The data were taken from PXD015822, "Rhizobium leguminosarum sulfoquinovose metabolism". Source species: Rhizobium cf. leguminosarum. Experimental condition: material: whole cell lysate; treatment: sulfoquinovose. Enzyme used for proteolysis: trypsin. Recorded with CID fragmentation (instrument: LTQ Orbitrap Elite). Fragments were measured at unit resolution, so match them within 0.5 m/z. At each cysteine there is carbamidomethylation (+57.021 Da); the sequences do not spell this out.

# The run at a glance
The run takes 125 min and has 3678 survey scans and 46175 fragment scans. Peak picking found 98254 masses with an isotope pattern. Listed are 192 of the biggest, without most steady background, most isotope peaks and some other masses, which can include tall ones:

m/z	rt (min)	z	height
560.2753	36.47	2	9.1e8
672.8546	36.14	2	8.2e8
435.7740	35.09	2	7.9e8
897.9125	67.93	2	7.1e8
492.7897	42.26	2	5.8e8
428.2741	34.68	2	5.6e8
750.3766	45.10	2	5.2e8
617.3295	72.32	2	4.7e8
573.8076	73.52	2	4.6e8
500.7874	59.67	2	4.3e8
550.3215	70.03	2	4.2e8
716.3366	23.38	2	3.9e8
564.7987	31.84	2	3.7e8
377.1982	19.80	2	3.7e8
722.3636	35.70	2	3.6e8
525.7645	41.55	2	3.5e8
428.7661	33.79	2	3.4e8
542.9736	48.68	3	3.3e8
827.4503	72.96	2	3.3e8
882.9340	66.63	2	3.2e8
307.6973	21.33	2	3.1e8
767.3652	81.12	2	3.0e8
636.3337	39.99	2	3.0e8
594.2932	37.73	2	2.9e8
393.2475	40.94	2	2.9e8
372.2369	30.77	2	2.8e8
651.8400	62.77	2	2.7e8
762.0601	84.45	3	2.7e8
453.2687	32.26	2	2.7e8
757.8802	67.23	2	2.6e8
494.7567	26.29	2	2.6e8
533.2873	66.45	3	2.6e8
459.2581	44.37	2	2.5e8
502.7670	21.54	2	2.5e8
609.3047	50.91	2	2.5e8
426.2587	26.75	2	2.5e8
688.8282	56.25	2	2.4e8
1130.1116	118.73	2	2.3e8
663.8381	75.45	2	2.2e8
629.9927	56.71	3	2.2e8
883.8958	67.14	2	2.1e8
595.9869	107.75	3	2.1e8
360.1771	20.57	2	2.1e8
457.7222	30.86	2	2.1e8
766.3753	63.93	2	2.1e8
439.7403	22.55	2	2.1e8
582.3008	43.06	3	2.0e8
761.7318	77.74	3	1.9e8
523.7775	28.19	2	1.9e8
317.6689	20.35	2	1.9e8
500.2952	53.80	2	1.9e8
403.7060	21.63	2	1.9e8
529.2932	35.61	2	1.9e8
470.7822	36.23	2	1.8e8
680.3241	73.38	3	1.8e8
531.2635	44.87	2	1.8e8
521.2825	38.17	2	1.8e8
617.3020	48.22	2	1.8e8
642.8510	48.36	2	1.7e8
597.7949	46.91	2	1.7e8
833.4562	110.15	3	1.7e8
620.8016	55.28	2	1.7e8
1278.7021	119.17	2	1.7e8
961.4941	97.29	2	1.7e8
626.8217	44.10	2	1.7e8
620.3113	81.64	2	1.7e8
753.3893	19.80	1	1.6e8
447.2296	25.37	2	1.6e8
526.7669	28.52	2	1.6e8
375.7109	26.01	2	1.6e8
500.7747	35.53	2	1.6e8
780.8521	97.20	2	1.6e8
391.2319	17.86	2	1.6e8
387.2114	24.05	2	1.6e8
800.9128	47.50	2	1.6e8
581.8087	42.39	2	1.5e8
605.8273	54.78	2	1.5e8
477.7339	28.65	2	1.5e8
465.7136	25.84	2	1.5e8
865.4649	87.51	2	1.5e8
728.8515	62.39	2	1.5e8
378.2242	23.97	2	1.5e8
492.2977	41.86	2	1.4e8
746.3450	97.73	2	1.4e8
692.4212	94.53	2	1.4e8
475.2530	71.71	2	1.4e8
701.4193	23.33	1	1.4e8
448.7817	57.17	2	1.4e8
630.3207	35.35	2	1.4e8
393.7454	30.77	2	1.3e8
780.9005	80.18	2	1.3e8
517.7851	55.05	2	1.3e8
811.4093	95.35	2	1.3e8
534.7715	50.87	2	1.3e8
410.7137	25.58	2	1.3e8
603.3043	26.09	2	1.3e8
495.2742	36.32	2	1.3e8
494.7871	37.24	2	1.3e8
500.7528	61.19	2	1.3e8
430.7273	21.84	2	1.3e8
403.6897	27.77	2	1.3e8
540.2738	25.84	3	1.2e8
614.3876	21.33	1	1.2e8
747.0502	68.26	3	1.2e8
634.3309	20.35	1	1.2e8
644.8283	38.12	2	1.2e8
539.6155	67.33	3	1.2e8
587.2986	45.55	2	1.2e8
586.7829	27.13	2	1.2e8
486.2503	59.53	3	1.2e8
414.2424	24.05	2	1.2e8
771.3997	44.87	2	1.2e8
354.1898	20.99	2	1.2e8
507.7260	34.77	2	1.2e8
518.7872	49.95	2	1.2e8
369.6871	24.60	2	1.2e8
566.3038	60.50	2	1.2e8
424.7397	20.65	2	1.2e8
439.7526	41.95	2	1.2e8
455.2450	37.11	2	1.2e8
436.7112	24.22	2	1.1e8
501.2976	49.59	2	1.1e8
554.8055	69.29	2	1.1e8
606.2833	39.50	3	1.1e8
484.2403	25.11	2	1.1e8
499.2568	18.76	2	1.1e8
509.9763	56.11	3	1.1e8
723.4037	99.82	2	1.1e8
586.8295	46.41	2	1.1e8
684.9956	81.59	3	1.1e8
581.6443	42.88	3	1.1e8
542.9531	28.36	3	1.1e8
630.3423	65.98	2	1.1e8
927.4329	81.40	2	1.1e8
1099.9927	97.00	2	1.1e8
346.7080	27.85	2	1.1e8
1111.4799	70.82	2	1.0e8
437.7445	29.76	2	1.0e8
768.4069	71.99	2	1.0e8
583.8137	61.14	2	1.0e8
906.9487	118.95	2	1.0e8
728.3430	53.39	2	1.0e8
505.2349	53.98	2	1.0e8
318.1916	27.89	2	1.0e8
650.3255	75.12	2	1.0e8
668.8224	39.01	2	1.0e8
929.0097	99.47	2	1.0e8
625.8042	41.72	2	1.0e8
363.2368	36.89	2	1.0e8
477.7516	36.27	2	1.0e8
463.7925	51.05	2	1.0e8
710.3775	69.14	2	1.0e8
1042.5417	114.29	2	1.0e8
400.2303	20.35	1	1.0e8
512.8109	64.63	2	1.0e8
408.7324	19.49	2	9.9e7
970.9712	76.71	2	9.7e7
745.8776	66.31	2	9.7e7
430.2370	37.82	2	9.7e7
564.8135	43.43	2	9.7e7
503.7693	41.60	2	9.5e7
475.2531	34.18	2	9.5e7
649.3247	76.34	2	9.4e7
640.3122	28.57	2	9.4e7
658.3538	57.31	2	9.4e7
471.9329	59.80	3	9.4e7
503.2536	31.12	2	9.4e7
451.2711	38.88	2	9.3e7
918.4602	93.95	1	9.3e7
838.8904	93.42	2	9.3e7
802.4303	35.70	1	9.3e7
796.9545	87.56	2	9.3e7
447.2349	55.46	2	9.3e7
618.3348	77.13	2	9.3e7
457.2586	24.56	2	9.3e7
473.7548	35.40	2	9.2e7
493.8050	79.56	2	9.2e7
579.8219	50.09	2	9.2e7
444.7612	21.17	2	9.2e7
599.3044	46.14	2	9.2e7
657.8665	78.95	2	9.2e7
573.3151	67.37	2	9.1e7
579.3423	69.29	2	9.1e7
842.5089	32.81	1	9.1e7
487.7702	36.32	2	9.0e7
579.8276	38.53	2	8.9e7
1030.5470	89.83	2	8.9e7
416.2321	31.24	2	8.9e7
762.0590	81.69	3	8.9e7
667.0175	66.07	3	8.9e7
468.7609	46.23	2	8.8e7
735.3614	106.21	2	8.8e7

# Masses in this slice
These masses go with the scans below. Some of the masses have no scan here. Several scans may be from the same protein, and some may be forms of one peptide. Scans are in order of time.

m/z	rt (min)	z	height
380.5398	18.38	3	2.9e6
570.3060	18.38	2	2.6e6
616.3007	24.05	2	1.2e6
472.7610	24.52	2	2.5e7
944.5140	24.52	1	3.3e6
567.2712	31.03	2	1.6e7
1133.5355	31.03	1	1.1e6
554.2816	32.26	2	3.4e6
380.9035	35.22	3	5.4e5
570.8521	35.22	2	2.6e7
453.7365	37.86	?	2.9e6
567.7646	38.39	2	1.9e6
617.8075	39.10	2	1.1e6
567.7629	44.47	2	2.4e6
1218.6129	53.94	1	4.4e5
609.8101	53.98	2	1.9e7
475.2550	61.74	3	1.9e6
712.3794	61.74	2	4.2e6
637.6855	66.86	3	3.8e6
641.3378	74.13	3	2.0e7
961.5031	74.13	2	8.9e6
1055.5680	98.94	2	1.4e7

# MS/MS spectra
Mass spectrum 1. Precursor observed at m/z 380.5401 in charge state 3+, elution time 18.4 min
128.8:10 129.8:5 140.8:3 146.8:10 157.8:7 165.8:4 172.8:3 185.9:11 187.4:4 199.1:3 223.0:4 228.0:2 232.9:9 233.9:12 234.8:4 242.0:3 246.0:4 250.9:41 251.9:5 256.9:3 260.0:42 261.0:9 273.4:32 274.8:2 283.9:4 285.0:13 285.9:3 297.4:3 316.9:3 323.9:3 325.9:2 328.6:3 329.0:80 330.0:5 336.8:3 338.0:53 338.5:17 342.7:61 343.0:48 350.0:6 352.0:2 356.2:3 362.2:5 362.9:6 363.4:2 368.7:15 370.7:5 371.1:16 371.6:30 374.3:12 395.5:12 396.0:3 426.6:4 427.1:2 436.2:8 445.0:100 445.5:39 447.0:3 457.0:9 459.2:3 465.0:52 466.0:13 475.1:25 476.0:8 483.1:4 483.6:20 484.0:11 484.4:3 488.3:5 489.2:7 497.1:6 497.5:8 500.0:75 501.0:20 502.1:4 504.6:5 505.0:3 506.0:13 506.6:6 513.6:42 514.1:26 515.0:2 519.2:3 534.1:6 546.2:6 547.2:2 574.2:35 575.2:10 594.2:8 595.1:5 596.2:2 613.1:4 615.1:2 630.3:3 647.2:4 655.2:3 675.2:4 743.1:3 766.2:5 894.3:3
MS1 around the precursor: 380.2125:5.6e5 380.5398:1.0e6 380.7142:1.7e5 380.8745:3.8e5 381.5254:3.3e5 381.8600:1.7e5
Top hit: LHVDEGDKVK - 0.99
Protein: DNA-directed RNA polymerase subunit beta' (rpoC, A0A179BYT6, Rhizobium leguminosarum)
Interpreted peaks: 250.9 is b2, 273.4 is y5(2+), 338.0 is y6(2+), 343.0 is y9(3+), 374.3 is y3, 445.0 is y8(2+), 465.0 is b4, 466.0 is b4 iso1, 513.6 is y9(2+), 594.2 is b5

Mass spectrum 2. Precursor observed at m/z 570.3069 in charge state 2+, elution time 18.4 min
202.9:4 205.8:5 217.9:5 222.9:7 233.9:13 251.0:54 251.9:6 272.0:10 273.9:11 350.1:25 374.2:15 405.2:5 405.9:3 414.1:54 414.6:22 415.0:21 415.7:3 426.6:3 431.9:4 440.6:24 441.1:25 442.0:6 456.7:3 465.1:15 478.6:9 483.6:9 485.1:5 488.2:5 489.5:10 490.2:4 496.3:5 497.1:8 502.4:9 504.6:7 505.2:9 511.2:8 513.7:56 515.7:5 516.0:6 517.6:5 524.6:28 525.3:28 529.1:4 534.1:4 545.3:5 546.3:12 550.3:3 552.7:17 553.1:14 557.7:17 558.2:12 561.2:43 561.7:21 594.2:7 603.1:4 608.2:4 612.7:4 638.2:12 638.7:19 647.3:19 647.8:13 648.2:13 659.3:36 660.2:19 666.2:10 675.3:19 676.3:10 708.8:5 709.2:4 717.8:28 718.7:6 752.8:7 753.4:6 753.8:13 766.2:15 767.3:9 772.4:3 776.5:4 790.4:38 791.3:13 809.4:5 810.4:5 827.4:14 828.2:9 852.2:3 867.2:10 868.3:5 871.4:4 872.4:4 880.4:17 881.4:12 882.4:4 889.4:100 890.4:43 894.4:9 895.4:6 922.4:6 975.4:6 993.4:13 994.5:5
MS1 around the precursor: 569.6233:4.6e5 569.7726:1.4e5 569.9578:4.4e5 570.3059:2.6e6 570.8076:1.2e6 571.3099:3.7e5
The same neutral mass as scan 1, in a different charge state and at about the same time. Recurring here: scan 1's b2, b4, b5, y3 and y9(2+).
Top hit: LHVDEGDKVK - 0.99
Protein: DNA-directed RNA polymerase subunit beta' (rpoC, A0A179BYT6, Rhizobium leguminosarum)
Interpreted peaks: 251.0 is b2, 350.1 is b3, 374.2 is y3, 465.1 is b4, 513.7 is y9(2+), 546.3 is y5, 561.2 is precursor-18(2+), 594.2 is b5, 675.3 is y6, 676.3 is y6 iso1, 766.2 is b7, 767.3 is b7 iso1, 772.4 is y7-18, 790.4 is y7, 791.3 is y7 iso1, 871.4 is y8-18, 872.4 is y8-17, 889.4 is y8, 890.4 is y8 iso1, 894.4 is b8, 895.4 is b8 iso1, 975.4 is b9-18, 993.4 is b9, 994.5 is b9 iso1

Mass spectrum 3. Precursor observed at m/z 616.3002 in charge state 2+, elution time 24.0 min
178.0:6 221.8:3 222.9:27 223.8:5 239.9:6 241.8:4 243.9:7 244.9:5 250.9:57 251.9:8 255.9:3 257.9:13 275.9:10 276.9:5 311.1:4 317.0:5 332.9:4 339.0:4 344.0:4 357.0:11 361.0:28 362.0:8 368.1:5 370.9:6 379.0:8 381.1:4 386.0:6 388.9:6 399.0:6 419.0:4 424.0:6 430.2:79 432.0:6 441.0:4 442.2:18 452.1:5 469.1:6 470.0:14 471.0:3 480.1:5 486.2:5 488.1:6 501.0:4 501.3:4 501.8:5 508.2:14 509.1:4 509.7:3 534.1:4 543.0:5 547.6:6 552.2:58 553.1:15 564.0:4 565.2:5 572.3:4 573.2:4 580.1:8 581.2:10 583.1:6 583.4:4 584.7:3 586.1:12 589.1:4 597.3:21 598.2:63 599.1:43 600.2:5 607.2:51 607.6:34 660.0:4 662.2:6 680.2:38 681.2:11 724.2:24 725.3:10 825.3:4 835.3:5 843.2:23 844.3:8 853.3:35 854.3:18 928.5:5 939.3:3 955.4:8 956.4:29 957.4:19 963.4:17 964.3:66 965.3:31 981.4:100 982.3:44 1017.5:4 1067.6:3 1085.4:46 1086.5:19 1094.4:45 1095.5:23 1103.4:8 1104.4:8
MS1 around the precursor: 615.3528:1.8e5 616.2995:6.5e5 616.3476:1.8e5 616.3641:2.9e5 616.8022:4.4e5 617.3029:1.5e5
Top hit: HLQEGDYIEK - 0.99
Protein: DNA-directed RNA polymerase subunit beta' (rpoC, A0A179BYT6, Rhizobium leguminosarum)
Interpreted peaks: 222.9 is a2, 250.9 is b2, 275.9 is y2, 361.0 is b3-18, 379.0 is b3, 480.1 is a4, 508.2 is b4, 509.1 is b4 iso1, 552.2 is y4, 553.1 is y4 iso1, 565.2 is b5, 607.2 is precursor-18(2+), 662.2 is b6-18, 680.2 is b6, 681.2 is b6 iso1, 724.2 is y6, 725.3 is y6 iso1, 825.3 is b7-18, 835.3 is y7-18, 843.2 is b7, 844.3 is b7 iso1, 853.3 is y7, 854.3 is y7 iso1, 939.3 is b8-17, 956.4 is b8, 957.4 is b8 iso1, 963.4 is y8-18, 964.3 is y8-17, 965.3 is y8-17 iso1, 981.4 is y8, 982.3 is y8 iso1, 1085.4 is b9, 1086.5 is b9 iso1, 1094.4 is y9, 1095.5 is y9 iso1

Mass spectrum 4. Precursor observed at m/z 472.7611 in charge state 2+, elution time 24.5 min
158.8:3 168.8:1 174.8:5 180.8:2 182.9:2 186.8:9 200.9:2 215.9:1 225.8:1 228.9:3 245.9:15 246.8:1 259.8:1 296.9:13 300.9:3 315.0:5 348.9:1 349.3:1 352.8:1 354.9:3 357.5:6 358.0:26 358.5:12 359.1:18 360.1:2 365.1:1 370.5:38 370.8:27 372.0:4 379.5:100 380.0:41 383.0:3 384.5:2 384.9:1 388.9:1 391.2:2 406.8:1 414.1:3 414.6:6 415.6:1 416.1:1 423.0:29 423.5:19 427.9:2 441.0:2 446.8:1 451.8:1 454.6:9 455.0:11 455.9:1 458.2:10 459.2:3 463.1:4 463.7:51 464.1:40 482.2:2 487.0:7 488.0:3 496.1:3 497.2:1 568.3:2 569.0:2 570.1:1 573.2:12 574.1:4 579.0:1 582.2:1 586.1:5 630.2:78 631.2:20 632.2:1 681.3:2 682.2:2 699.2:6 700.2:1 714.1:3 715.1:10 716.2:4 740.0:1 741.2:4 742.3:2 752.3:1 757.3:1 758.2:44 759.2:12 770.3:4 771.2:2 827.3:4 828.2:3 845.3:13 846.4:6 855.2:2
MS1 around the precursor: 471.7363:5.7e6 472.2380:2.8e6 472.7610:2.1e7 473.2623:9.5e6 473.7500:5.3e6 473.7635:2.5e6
Top hit: VSQGDVLAR - 0.99
Protein: DNA-directed RNA polymerase subunit beta' (rpoC, A0A179BYT6, Rhizobium leguminosarum)
Interpreted peaks: 174.8 is y1, 186.8 is b2, 228.9 is y2-17, 245.9 is y2, 296.9 is b3-18, 315.0 is b3, 354.9 is b4-17, 359.1 is y3, 360.1 is y3 iso1, 370.5 is y7-18(2+), 372.0 is b4, 379.5 is y7(2+), 423.0 is y8(2+), 458.2 is y4, 459.2 is y4 iso1, 463.7 is precursor-18(2+), 487.0 is b5, 488.0 is b5 iso1, 573.2 is y5, 574.1 is y5 iso1, 586.1 is b6, 630.2 is y6, 631.2 is y6 iso1, 699.2 is b7, 700.2 is b7 iso1, 741.2 is y7-17, 758.2 is y7, 759.2 is y7 iso1, 770.3 is b8, 771.2 is b8 iso1, 827.3 is y8-18, 845.3 is y8, 846.4 is y8 iso1

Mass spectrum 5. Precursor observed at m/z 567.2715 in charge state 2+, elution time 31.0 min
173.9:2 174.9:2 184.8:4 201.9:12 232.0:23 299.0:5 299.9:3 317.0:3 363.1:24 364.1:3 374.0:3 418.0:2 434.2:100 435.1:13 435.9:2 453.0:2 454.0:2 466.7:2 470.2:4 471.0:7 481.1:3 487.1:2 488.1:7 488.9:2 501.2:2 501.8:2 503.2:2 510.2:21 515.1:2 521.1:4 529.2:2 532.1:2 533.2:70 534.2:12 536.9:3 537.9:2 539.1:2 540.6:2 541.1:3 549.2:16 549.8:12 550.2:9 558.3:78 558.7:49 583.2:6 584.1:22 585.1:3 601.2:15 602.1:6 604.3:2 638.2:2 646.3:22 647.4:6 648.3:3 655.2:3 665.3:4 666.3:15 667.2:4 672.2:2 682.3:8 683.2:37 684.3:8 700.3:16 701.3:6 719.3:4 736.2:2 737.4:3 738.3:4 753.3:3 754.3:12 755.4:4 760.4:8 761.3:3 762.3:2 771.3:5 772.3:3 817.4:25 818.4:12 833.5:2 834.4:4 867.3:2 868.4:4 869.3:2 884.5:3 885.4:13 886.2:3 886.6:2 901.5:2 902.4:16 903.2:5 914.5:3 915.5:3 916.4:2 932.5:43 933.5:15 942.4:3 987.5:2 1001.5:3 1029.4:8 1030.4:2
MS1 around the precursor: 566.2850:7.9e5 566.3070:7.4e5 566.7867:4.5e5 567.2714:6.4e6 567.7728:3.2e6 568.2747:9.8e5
Top hit: NSDGNLVAMGR - 0.99
Protein: DNA-directed RNA polymerase subunit beta' (rpoC, A0A179BYT6, Rhizobium leguminosarum)
Interpreted peaks: 201.9 is b2, 232.0 is y2, 299.0 is b3-18, 317.0 is b3, 363.1 is y3, 364.1 is y3 iso1, 374.0 is b4, 434.2 is y4, 435.1 is y4 iso1, 470.2 is b5-18, 471.0 is b5-17, 488.1 is b5, 488.9 is b5 iso1, 510.2 is y10(2+), 533.2 is y5, 534.2 is y5 iso1, 558.3 is precursor-18(2+), 583.2 is b6-18, 584.1 is b6-17, 585.1 is b6-17 iso1, 601.2 is b6, 602.1 is b6 iso1, 646.3 is y6, 647.4 is y6 iso1, 682.3 is b7-18, 683.2 is b7-17, 684.3 is b7-17 iso1, 700.3 is b7, 701.3 is b7 iso1, 753.3 is b8-18, 754.3 is b8-17, 755.4 is b8-17 iso1, 760.4 is y7, 761.3 is y7 iso1, 771.3 is b8, 772.3 is b8 iso1, 817.4 is y8, 818.4 is y8 iso1, 885.4 is b9-17, 886.2 is b9-17 iso1, 902.4 is b9, 903.2 is b9 iso1, 914.5 is y9-18, 915.5 is y9-17, 916.4 is y9-17 iso1, 932.5 is y9, 933.5 is y9 iso1, 942.4 is b10-17, 1001.5 is y10-18

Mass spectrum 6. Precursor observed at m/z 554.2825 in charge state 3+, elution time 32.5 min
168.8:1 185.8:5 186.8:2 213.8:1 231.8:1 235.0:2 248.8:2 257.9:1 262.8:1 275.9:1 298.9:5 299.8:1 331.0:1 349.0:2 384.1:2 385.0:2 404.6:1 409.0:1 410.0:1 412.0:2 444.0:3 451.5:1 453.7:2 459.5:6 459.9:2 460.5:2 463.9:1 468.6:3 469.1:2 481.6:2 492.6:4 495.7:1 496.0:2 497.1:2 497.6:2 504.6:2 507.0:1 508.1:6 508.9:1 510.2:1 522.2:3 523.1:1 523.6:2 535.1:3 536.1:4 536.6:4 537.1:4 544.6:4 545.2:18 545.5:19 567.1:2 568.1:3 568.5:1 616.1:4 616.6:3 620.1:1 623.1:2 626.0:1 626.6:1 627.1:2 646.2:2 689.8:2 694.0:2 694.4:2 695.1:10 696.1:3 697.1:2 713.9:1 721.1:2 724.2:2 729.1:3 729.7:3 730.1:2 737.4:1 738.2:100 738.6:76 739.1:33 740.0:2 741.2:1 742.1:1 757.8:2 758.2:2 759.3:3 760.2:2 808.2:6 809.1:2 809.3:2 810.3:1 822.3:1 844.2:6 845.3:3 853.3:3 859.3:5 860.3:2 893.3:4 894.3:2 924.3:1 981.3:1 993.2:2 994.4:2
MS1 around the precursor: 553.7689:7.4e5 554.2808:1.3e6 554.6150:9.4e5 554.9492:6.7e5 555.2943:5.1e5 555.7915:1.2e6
Compared with scan 3, this peptide measures about 429.24 Da heavier. The peaks in common include scan 3's y6 and y7. Shifted by that mass: that scan's b3 to 808.2 (b7 here).
Top hit: GKPFHLQEGDYIEK - 0.80
Protein: DNA-directed RNA polymerase subunit beta' (rpoC, A0A179BYT6, Rhizobium leguminosarum), if the peptide is right
Interpreted peaks: 469.1 is b8(2+), 497.6 is b9(2+), 616.1 is y10(2+), 724.2 is y6, 738.2 is y12(2+), 757.8 is b13(2+), 808.2 is b7, 809.1 is b7 iso1, 853.3 is y7

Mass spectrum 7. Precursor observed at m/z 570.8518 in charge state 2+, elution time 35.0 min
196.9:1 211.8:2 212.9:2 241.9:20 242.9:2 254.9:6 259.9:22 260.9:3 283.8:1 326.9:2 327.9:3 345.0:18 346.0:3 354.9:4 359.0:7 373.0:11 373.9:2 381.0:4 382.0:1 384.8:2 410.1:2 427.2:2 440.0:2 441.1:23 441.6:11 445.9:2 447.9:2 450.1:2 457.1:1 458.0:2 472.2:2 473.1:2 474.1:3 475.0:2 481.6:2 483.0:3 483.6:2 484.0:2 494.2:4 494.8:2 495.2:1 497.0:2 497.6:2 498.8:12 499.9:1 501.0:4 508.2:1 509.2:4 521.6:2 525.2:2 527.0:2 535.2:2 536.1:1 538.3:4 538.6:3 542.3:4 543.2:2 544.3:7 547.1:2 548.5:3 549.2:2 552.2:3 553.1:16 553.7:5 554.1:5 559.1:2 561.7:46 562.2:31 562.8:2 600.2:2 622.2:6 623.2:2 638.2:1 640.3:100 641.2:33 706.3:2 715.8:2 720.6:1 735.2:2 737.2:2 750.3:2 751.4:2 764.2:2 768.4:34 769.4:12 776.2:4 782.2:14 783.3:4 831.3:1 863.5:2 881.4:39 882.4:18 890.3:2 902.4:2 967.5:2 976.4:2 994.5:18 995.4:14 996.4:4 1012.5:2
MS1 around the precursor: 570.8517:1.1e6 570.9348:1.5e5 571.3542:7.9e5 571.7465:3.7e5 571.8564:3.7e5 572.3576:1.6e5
Top hit: GSDLKPAIVIK - 0.99
Protein: DNA-directed RNA polymerase subunit beta' (rpoC, A0A179BYT6, Rhizobium leguminosarum)
Interpreted peaks: 241.9 is b3-18, 259.9 is b3, 345.0 is a4, 354.9 is b4-18, 359.0 is y3, 373.0 is b4, 373.9 is b4 iso1, 441.1 is y8(2+) or b9(2+), 483.0 is b5-18, 498.8 is y9(2+), 501.0 is b5, 542.3 is y10(2+), 561.7 is precursor-18(2+), 640.3 is y6, 641.2 is y6 iso1, 764.2 is b8-18, 768.4 is y7, 769.4 is y7 iso1, 782.2 is b8, 783.3 is b8 iso1, 881.4 is y8 or b9, 994.5 is b10, 995.4 is b10 iso1

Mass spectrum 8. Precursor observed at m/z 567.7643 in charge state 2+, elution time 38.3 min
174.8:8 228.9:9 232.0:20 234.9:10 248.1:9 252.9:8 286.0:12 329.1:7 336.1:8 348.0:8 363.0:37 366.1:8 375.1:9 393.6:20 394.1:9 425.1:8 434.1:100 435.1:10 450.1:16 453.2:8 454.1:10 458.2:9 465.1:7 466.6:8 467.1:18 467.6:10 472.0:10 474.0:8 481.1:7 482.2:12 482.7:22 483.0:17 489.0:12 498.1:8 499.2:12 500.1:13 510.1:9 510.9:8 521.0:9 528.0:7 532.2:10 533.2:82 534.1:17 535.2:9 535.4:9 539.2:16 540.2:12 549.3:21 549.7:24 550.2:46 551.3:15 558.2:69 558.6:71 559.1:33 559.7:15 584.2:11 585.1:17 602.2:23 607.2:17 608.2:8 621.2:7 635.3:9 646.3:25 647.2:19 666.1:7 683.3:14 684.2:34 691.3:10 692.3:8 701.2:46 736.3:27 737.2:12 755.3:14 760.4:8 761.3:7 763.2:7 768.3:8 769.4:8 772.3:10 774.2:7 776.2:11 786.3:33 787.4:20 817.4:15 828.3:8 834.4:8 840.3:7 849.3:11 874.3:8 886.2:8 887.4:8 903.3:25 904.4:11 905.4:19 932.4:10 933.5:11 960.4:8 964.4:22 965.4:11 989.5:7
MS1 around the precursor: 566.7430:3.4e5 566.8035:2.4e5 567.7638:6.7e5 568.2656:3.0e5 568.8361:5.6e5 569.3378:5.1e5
Against scan 5, the neutral mass is about 0.99 Da heavier. Recurring here: scan 5's y3, y4, y5, y6, y7, y8, y9 and y10(2+).
Top hit: N[Deamidated]SDGNLVAMGR - 0.95
Protein: DNA-directed RNA polymerase subunit beta' (rpoC, A0A179BYT6, Rhizobium leguminosarum)
Interpreted peaks: 232.0 is y2, 363.0 is y3, 375.1 is b4, 434.1 is y4, 435.1 is y4 iso1, 466.6 is y9(2+), 472.0 is b5-17, 489.0 is b5, 510.1 is y10(2+), 533.2 is y5, 534.1 is y5 iso1, 558.6 is precursor-18(2+), 585.1 is b6-17, 602.2 is b6, 646.3 is y6, 683.3 is b7-18, 684.2 is b7-17, 701.2 is b7, 755.3 is b8-17, 760.4 is y7, 772.3 is b8, 817.4 is y8, 886.2 is b9-17, 903.3 is b9, 904.4 is b9 iso1, 932.4 is y9, 960.4 is b10

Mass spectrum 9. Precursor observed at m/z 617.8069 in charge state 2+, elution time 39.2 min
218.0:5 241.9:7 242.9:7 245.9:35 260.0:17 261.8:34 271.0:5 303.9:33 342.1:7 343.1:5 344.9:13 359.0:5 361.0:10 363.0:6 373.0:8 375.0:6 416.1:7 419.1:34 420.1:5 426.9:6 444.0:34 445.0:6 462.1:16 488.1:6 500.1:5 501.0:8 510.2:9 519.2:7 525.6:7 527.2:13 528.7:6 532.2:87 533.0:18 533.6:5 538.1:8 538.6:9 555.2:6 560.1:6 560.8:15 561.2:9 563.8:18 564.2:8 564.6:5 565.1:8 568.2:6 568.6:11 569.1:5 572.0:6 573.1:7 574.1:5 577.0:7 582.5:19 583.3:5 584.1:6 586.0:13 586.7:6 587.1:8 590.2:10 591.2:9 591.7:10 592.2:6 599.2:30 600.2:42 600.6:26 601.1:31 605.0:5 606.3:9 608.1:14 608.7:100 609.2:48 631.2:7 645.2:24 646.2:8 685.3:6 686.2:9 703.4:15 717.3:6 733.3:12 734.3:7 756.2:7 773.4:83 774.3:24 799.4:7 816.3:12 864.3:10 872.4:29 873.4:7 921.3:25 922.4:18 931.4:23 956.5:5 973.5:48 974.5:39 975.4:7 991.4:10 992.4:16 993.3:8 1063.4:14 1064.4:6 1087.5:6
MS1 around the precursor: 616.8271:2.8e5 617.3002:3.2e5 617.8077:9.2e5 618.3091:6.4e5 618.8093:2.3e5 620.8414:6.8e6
Top hit: NM[Oxidation]TVQILDER - 0.99
Protein: DNA-directed RNA polymerase subunit beta' (rpoC, A0A179BYT6, Rhizobium leguminosarum)
Interpreted peaks: 303.9 is y2, 363.0 is b3, 419.1 is y3, 420.1 is y3 iso1, 462.1 is b4, 532.2 is y4, 560.8 is y9(2+), 573.1 is b5-17, 590.2 is b5, 608.7 is precursor-18(2+), 645.2 is y5, 646.2 is y5 iso1, 685.3 is b6-18, 686.2 is b6-17, 703.4 is b6, 756.2 is y6-17, 773.4 is y6, 774.3 is y6 iso1, 799.4 is b7-17, 816.3 is b7, 872.4 is y7, 873.4 is y7 iso1, 931.4 is b8, 973.5 is y8

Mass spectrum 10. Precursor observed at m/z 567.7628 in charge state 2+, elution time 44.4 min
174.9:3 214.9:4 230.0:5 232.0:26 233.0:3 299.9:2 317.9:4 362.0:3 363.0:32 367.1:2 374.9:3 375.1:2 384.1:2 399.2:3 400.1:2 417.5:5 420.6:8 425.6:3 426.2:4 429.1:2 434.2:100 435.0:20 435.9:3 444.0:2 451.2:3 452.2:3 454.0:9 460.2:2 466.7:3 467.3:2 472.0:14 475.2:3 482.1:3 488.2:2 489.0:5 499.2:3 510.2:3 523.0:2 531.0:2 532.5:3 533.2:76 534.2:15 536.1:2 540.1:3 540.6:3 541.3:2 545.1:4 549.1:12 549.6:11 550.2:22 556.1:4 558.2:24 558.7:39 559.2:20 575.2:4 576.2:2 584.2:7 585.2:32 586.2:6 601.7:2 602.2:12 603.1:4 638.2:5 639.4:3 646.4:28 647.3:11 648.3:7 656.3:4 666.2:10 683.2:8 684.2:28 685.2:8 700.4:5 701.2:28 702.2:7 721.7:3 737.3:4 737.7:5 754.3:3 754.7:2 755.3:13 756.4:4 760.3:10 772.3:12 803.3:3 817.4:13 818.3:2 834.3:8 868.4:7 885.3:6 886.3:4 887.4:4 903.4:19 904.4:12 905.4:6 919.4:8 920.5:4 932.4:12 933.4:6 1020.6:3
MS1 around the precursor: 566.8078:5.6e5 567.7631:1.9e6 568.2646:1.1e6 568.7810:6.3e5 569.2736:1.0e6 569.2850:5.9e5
Same precursor as scan 8, but 6 min later. Recurring here: scan 8's y2, y3, y4, y5, y6, y7, y8 and y9.
Top hit: N[Deamidated]SDGNLVAMGR - 0.98
Protein: DNA-directed RNA polymerase subunit beta' (rpoC, A0A179BYT6, Rhizobium leguminosarum)
Interpreted peaks: 232.0 is y2, 363.0 is y3, 375.1 is b4, 434.2 is y4, 435.0 is y4 iso1, 472.0 is b5-17, 489.0 is b5, 533.2 is y5, 534.2 is y5 iso1, 558.7 is precursor-18(2+), 584.2 is b6-18, 585.2 is b6-17, 586.2 is b6-17 iso1, 602.2 is b6, 603.1 is b6 iso1, 646.4 is y6, 647.3 is y6 iso1, 683.2 is b7-18, 684.2 is b7-17, 685.2 is b7-17 iso1, 701.2 is b7, 702.2 is b7 iso1, 754.3 is b8-18, 755.3 is b8-17, 756.4 is b8-17 iso1, 760.3 is y7, 772.3 is b8, 817.4 is y8, 818.3 is y8 iso1, 885.3 is b9-18, 903.4 is b9, 904.4 is b9 iso1, 932.4 is y9, 933.4 is y9 iso1

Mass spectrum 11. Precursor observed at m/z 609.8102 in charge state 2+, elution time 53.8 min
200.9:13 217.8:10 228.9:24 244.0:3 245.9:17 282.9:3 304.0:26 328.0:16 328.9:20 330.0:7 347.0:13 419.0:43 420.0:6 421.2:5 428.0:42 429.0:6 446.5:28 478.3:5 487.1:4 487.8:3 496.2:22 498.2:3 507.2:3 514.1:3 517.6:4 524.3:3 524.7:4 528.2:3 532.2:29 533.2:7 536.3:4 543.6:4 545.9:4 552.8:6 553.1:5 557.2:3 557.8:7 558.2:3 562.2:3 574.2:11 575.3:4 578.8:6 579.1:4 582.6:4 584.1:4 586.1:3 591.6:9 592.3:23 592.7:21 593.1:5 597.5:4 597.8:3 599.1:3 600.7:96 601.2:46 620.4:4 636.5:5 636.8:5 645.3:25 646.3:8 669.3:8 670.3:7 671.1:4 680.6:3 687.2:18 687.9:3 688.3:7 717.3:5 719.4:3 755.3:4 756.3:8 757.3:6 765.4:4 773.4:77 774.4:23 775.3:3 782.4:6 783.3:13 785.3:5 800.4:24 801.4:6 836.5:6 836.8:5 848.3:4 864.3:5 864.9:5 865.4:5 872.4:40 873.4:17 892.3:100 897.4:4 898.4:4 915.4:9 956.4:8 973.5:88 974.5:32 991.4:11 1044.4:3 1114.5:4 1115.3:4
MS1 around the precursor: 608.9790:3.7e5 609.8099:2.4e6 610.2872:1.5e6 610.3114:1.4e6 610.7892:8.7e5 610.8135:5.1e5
Relative to scan 9, the neutral mass is about 15.99 Da lighter. Recurring here: scan 9's y2, y3, y4, y5, y6, y7 and y8. Shifted by that mass: that scan's b3 to 347.0, b5 to 574.2, b6 to 687.2, b7 to 800.4, b8 to 915.4.
Top hit: NMTVQILDER - 0.99
Protein: DNA-directed RNA polymerase subunit beta' (rpoC, A0A179BYT6, Rhizobium leguminosarum)
Interpreted peaks: 217.8 is a2, 228.9 is b2-17, 245.9 is b2, 304.0 is y2, 328.9 is b3-18, 347.0 is b3, 419.0 is y3, 420.0 is y3 iso1, 428.0 is b4-18, 532.2 is y4, 533.2 is y4 iso1, 557.2 is b5-17, 574.2 is b5, 575.3 is b5 iso1, 600.7 is precursor-18(2+), 645.3 is y5, 646.3 is y5 iso1, 669.3 is b6-18, 687.2 is b6, 755.3 is y6-18, 756.3 is y6-17, 773.4 is y6, 774.4 is y6 iso1, 782.4 is b7-18, 783.3 is b7-17, 800.4 is b7, 801.4 is b7 iso1, 872.4 is y7, 873.4 is y7 iso1, 897.4 is b8-18, 915.4 is b8, 956.4 is y8-17, 973.5 is y8, 974.5 is y8 iso1, 1044.4 is b9

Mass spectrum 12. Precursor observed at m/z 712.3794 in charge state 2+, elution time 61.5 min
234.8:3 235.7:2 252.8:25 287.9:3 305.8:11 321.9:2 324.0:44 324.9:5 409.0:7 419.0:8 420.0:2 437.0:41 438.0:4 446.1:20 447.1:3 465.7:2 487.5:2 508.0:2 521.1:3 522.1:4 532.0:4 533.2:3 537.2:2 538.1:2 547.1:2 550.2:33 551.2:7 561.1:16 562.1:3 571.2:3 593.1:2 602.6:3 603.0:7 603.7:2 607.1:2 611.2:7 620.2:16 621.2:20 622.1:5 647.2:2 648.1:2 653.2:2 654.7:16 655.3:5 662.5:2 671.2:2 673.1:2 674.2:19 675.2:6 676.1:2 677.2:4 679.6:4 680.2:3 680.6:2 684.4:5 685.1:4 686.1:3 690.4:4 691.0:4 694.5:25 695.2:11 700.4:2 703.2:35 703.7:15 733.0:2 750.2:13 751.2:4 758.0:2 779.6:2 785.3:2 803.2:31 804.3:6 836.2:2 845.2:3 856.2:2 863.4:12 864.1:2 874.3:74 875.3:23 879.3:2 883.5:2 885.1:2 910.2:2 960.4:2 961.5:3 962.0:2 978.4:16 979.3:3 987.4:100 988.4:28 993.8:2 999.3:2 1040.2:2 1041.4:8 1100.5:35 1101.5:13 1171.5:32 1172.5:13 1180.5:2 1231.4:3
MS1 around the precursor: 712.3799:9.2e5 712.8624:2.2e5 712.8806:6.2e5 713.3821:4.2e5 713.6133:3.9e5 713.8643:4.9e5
Top hit: DHAIIAEIDGTIR - 0.99
Protein: DNA-directed RNA polymerase subunit beta' (rpoC, A0A179BYT6, Rhizobium leguminosarum)
Interpreted peaks: 234.8 is b2-18, 252.8 is b2, 305.8 is b3-18, 324.0 is b3, 409.0 is a4, 419.0 is b4-18, 437.0 is b4, 438.0 is b4 iso1, 446.1 is y4, 447.1 is y4 iso1, 522.1 is a5, 532.0 is b5-18, 550.2 is b5, 551.2 is b5 iso1, 561.1 is y5, 562.1 is y5 iso1, 621.2 is b6, 622.1 is b6 iso1, 654.7 is y12(2+), 674.2 is y6, 675.2 is y6 iso1, 703.2 is precursor-18(2+), 750.2 is b7, 751.2 is b7 iso1, 803.2 is y7, 804.3 is y7 iso1, 845.2 is b8-18, 863.4 is b8, 874.3 is y8, 875.3 is y8 iso1, 978.4 is b9, 979.3 is b9 iso1, 987.4 is y9, 988.4 is y9 iso1, 1100.5 is y10, 1101.5 is y10 iso1, 1171.5 is y11, 1172.5 is y11 iso1, 1231.4 is b12-18

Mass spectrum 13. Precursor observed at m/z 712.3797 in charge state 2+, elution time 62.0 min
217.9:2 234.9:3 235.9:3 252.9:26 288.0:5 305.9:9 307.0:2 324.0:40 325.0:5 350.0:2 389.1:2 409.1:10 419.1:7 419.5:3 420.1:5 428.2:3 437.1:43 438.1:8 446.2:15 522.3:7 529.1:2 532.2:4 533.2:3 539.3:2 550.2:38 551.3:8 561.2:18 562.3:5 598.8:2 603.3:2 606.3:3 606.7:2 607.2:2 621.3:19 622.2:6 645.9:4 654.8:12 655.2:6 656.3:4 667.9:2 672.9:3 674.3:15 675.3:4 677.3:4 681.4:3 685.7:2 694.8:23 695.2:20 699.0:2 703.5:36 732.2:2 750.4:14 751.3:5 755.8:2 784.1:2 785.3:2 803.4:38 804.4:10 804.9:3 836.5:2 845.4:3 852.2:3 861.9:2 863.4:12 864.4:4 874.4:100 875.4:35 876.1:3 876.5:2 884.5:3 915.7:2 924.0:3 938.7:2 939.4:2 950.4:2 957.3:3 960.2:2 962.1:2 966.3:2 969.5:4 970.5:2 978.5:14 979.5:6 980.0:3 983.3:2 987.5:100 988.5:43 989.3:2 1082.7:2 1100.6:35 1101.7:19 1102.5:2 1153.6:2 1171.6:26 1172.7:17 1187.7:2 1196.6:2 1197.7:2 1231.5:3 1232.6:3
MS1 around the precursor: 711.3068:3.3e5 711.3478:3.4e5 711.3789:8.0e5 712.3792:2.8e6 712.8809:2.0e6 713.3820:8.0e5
The same precursor as scan 12 and at about the same time. The peaks in common include that scan's y5, y6, y7, y8, y9, y10, y11 and y12(2+).
Top hit: DHAIIAEIDGTIR - 0.99
Protein: DNA-directed RNA polymerase subunit beta' (rpoC, A0A179BYT6, Rhizobium leguminosarum)
Interpreted peaks: 234.9 is b2-18, 252.9 is b2, 288.0 is y2, 305.9 is b3-18, 324.0 is b3, 389.1 is y3, 409.1 is a4, 419.1 is b4-18, 428.2 is y4-18, 437.1 is b4, 438.1 is b4 iso1, 446.2 is y4, 522.3 is a5, 532.2 is b5-18, 550.2 is b5, 551.3 is b5 iso1, 561.2 is y5, 562.3 is y5 iso1, 603.3 is b6-18, 621.3 is b6, 622.2 is b6 iso1, 654.8 is y12(2+), 674.3 is y6, 675.3 is y6 iso1, 703.5 is precursor-18(2+), 732.2 is b7-18, 750.4 is b7, 751.3 is b7 iso1, 803.4 is y7, 804.4 is y7 iso1, 845.4 is b8-18, 863.4 is b8, 864.4 is b8 iso1, 874.4 is y8, 875.4 is y8 iso1, 969.5 is y9-18, 978.5 is b9, 979.5 is b9 iso1, 987.5 is y9, 988.5 is y9 iso1, 1100.6 is y10, 1101.7 is y10 iso1, 1153.6 is y11-18, 1171.6 is y11, 1172.7 is y11 iso1, 1231.5 is b12-18

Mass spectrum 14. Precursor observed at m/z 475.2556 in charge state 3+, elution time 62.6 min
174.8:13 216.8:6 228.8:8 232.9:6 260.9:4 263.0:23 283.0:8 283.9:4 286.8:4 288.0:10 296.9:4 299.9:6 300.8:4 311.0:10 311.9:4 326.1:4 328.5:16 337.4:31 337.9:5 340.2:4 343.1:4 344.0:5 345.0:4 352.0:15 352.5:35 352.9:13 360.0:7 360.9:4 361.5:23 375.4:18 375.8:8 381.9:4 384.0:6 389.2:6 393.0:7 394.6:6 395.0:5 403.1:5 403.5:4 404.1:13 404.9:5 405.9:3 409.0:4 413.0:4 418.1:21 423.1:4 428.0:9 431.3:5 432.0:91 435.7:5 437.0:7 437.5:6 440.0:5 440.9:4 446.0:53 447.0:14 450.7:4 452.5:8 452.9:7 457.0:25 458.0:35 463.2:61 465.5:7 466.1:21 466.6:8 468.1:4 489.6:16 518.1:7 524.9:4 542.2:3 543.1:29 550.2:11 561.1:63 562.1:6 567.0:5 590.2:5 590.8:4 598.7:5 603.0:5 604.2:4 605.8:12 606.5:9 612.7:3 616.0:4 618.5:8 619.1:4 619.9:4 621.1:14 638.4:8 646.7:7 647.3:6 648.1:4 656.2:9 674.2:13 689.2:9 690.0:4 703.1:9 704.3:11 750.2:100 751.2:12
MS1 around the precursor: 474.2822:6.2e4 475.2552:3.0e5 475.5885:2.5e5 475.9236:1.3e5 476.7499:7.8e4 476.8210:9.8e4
Same neutral mass as scan 13, at another charge. The peaks in common include that scan's b5, b6, b7, y2, y3, y4, y5 and y6.
Top hit: DHAIIAEIDGTIR - 0.99
Protein: DNA-directed RNA polymerase subunit beta' (rpoC, A0A179BYT6, Rhizobium leguminosarum)
Interpreted peaks: 288.0 is y2, 311.0 is b6(2+), 337.4 is y6(2+), 375.4 is b7(2+), 389.2 is y3, 432.0 is b8(2+), 437.0 is b4, 446.0 is y4, 447.0 is y4 iso1, 489.6 is b9(2+), 543.1 is y5-18, 550.2 is b5, 561.1 is y5, 562.1 is y5 iso1, 621.1 is b6, 656.2 is y6-18, 674.2 is y6, 750.2 is b7, 751.2 is b7 iso1

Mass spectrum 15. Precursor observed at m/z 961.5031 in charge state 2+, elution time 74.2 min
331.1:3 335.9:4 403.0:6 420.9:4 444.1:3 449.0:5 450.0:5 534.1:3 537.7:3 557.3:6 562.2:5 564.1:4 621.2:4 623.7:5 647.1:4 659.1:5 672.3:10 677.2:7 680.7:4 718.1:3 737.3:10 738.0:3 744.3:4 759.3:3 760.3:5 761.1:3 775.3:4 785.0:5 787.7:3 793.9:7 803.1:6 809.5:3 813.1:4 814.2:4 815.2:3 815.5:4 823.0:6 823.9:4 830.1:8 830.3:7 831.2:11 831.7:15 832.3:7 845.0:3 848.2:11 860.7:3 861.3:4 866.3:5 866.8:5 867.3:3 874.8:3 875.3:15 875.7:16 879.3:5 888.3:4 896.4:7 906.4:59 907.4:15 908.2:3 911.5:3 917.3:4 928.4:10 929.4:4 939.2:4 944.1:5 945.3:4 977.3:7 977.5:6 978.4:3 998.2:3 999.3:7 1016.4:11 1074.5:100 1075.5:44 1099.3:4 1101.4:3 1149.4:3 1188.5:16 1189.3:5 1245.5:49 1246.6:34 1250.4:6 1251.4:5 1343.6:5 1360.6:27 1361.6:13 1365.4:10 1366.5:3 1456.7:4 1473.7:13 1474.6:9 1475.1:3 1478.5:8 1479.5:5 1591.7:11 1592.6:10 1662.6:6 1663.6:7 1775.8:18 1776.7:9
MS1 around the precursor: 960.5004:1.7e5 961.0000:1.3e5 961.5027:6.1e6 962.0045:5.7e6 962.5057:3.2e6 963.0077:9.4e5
Top hit: GDYILDGNPAPHDILAIK - 0.99
Protein: DNA-directed RNA polymerase subunit beta' (rpoC, A0A179BYT6, Rhizobium leguminosarum)
Interpreted peaks: 331.1 is y3, 335.9 is b3, 444.1 is y4, 449.0 is b4, 534.1 is a5, 537.7 is y10(2+), 557.3 is y5, 562.2 is b5, 659.1 is b6-18, 672.3 is y6, 677.2 is b6, 680.7 is y13(2+), 737.3 is y14(2+), 793.9 is y15(2+), 830.3 is b8-18, 831.2 is b8-17, 831.7 is b16(2+), 848.2 is b8, 875.7 is y16(2+), 906.4 is y8, 907.4 is y8 iso1, 917.3 is a9, 928.4 is b9-17, 929.4 is b9-17 iso1, 945.3 is b9, 977.5 is y9, 978.4 is y9 iso1, 999.3 is b10-17, 1016.4 is b10, 1074.5 is y10, 1075.5 is y10 iso1, 1188.5 is y11, 1245.5 is y12, 1246.6 is y12 iso1, 1250.4 is b12, 1251.4 is b12 iso1, 1343.6 is y13-17, 1360.6 is y13, 1361.6 is y13 iso1, 1365.4 is b13, 1366.5 is b13 iso1, 1456.7 is y14-17, 1473.7 is y14, 1474.6 is y14 iso1, 1478.5 is b14, 1479.5 is b14 iso1, 1591.7 is b15, 1592.6 is b15 iso1, 1662.6 is b16, 1663.6 is b16 iso1, 1775.8 is b17, 1776.7 is b17 iso1

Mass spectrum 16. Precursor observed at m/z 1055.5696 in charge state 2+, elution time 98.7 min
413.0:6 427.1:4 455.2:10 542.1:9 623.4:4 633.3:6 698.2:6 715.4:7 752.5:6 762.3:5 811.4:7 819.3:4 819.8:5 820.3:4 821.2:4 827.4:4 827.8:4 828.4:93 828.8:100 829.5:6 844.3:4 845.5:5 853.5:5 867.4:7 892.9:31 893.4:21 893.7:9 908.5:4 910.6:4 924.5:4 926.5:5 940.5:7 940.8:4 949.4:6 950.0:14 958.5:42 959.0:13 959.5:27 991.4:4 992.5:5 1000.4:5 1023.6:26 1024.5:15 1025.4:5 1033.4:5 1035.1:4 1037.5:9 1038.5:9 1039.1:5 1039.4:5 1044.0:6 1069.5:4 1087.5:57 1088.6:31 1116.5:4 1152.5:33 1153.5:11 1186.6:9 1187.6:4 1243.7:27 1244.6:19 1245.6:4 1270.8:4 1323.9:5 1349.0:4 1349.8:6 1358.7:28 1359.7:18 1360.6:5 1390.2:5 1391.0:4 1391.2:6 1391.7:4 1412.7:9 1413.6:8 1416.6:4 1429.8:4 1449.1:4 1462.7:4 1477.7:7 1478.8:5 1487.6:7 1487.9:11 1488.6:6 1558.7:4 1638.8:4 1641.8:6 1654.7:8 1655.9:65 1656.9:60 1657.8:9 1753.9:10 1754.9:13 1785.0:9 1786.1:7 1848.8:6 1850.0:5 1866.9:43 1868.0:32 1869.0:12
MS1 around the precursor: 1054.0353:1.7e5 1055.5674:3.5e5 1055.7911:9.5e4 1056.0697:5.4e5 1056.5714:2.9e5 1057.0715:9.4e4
Top hit: VIIEPAEDGVEPVEYLIPK - 0.99
Protein: DNA-directed RNA polymerase subunit beta' (rpoC, A0A179BYT6, Rhizobium leguminosarum)
Interpreted peaks: 455.2 is b4, 623.4 is b6, 633.3 is y5, 752.5 is b7, 762.3 is y6, 828.8 is y15(2+), 867.4 is b8, 892.9 is y16(2+), 924.5 is b9, 950.0 is y17(2+), 958.5 is y8, 1023.6 is b10, 1024.5 is b10 iso1, 1087.5 is y9, 1088.6 is y9 iso1, 1152.5 is b11, 1153.5 is b11 iso1, 1186.6 is y10, 1187.6 is y10 iso1, 1243.7 is y11, 1244.6 is y11 iso1, 1358.7 is y12, 1359.7 is y12 iso1, 1477.7 is b14, 1478.8 is b14 iso1, 1487.9 is y13, 1558.7 is y14, 1638.8 is y15-17, 1655.9 is y15, 1656.9 is y15 iso1, 1753.9 is b16, 1754.9 is b16 iso1, 1785.0 is y16, 1786.1 is y16 iso1, 1866.9 is b17, 1868.0 is b17 iso1

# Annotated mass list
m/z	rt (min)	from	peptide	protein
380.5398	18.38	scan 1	LHVDEGDKVK	rpoC
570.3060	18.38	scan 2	LHVDEGDKVK	rpoC
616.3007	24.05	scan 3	HLQEGDYIEK	rpoC
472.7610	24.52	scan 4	VSQGDVLAR	rpoC
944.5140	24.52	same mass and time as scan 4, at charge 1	VSQGDVLAR	rpoC
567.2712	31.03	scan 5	NSDGNLVAMGR	rpoC
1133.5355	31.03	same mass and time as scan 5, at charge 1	NSDGNLVAMGR	rpoC
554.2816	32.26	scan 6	GKPFHLQEGDYIEK (uncertain)	rpoC, if the peptide is right
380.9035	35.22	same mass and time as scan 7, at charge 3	GSDLKPAIVIK	rpoC
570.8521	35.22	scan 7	GSDLKPAIVIK	rpoC
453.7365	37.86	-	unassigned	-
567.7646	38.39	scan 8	N[Deamidated]SDGNLVAMGR	rpoC
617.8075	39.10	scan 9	NM[Oxidation]TVQILDER	rpoC
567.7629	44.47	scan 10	N[Deamidated]SDGNLVAMGR	rpoC
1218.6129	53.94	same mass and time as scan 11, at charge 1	NMTVQILDER	rpoC
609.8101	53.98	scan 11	NMTVQILDER	rpoC
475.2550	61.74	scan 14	DHAIIAEIDGTIR	rpoC
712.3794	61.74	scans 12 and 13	DHAIIAEIDGTIR	rpoC
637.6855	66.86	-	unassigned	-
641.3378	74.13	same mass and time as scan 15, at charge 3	GDYILDGNPAPHDILAIK	rpoC
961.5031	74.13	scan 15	GDYILDGNPAPHDILAIK	rpoC
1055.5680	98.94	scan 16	VIIEPAEDGVEPVEYLIPK	rpoC

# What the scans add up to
- Scans 1, 2, 3, 4, 5, 7, 8, 9, 10, 11, 12, 13, 14, 15 and 16: 9 peptides of DNA-directed RNA polymerase subunit beta' (rpoC, A0A179BYT6, Rhizobium leguminosarum). These scans cover residues 964-984, 999-1008, 1066-1076, 1109-1117, 1146-1158, 1169-1187 and 1192-1219 of its 1402 residues. Scan 6 may belong here too.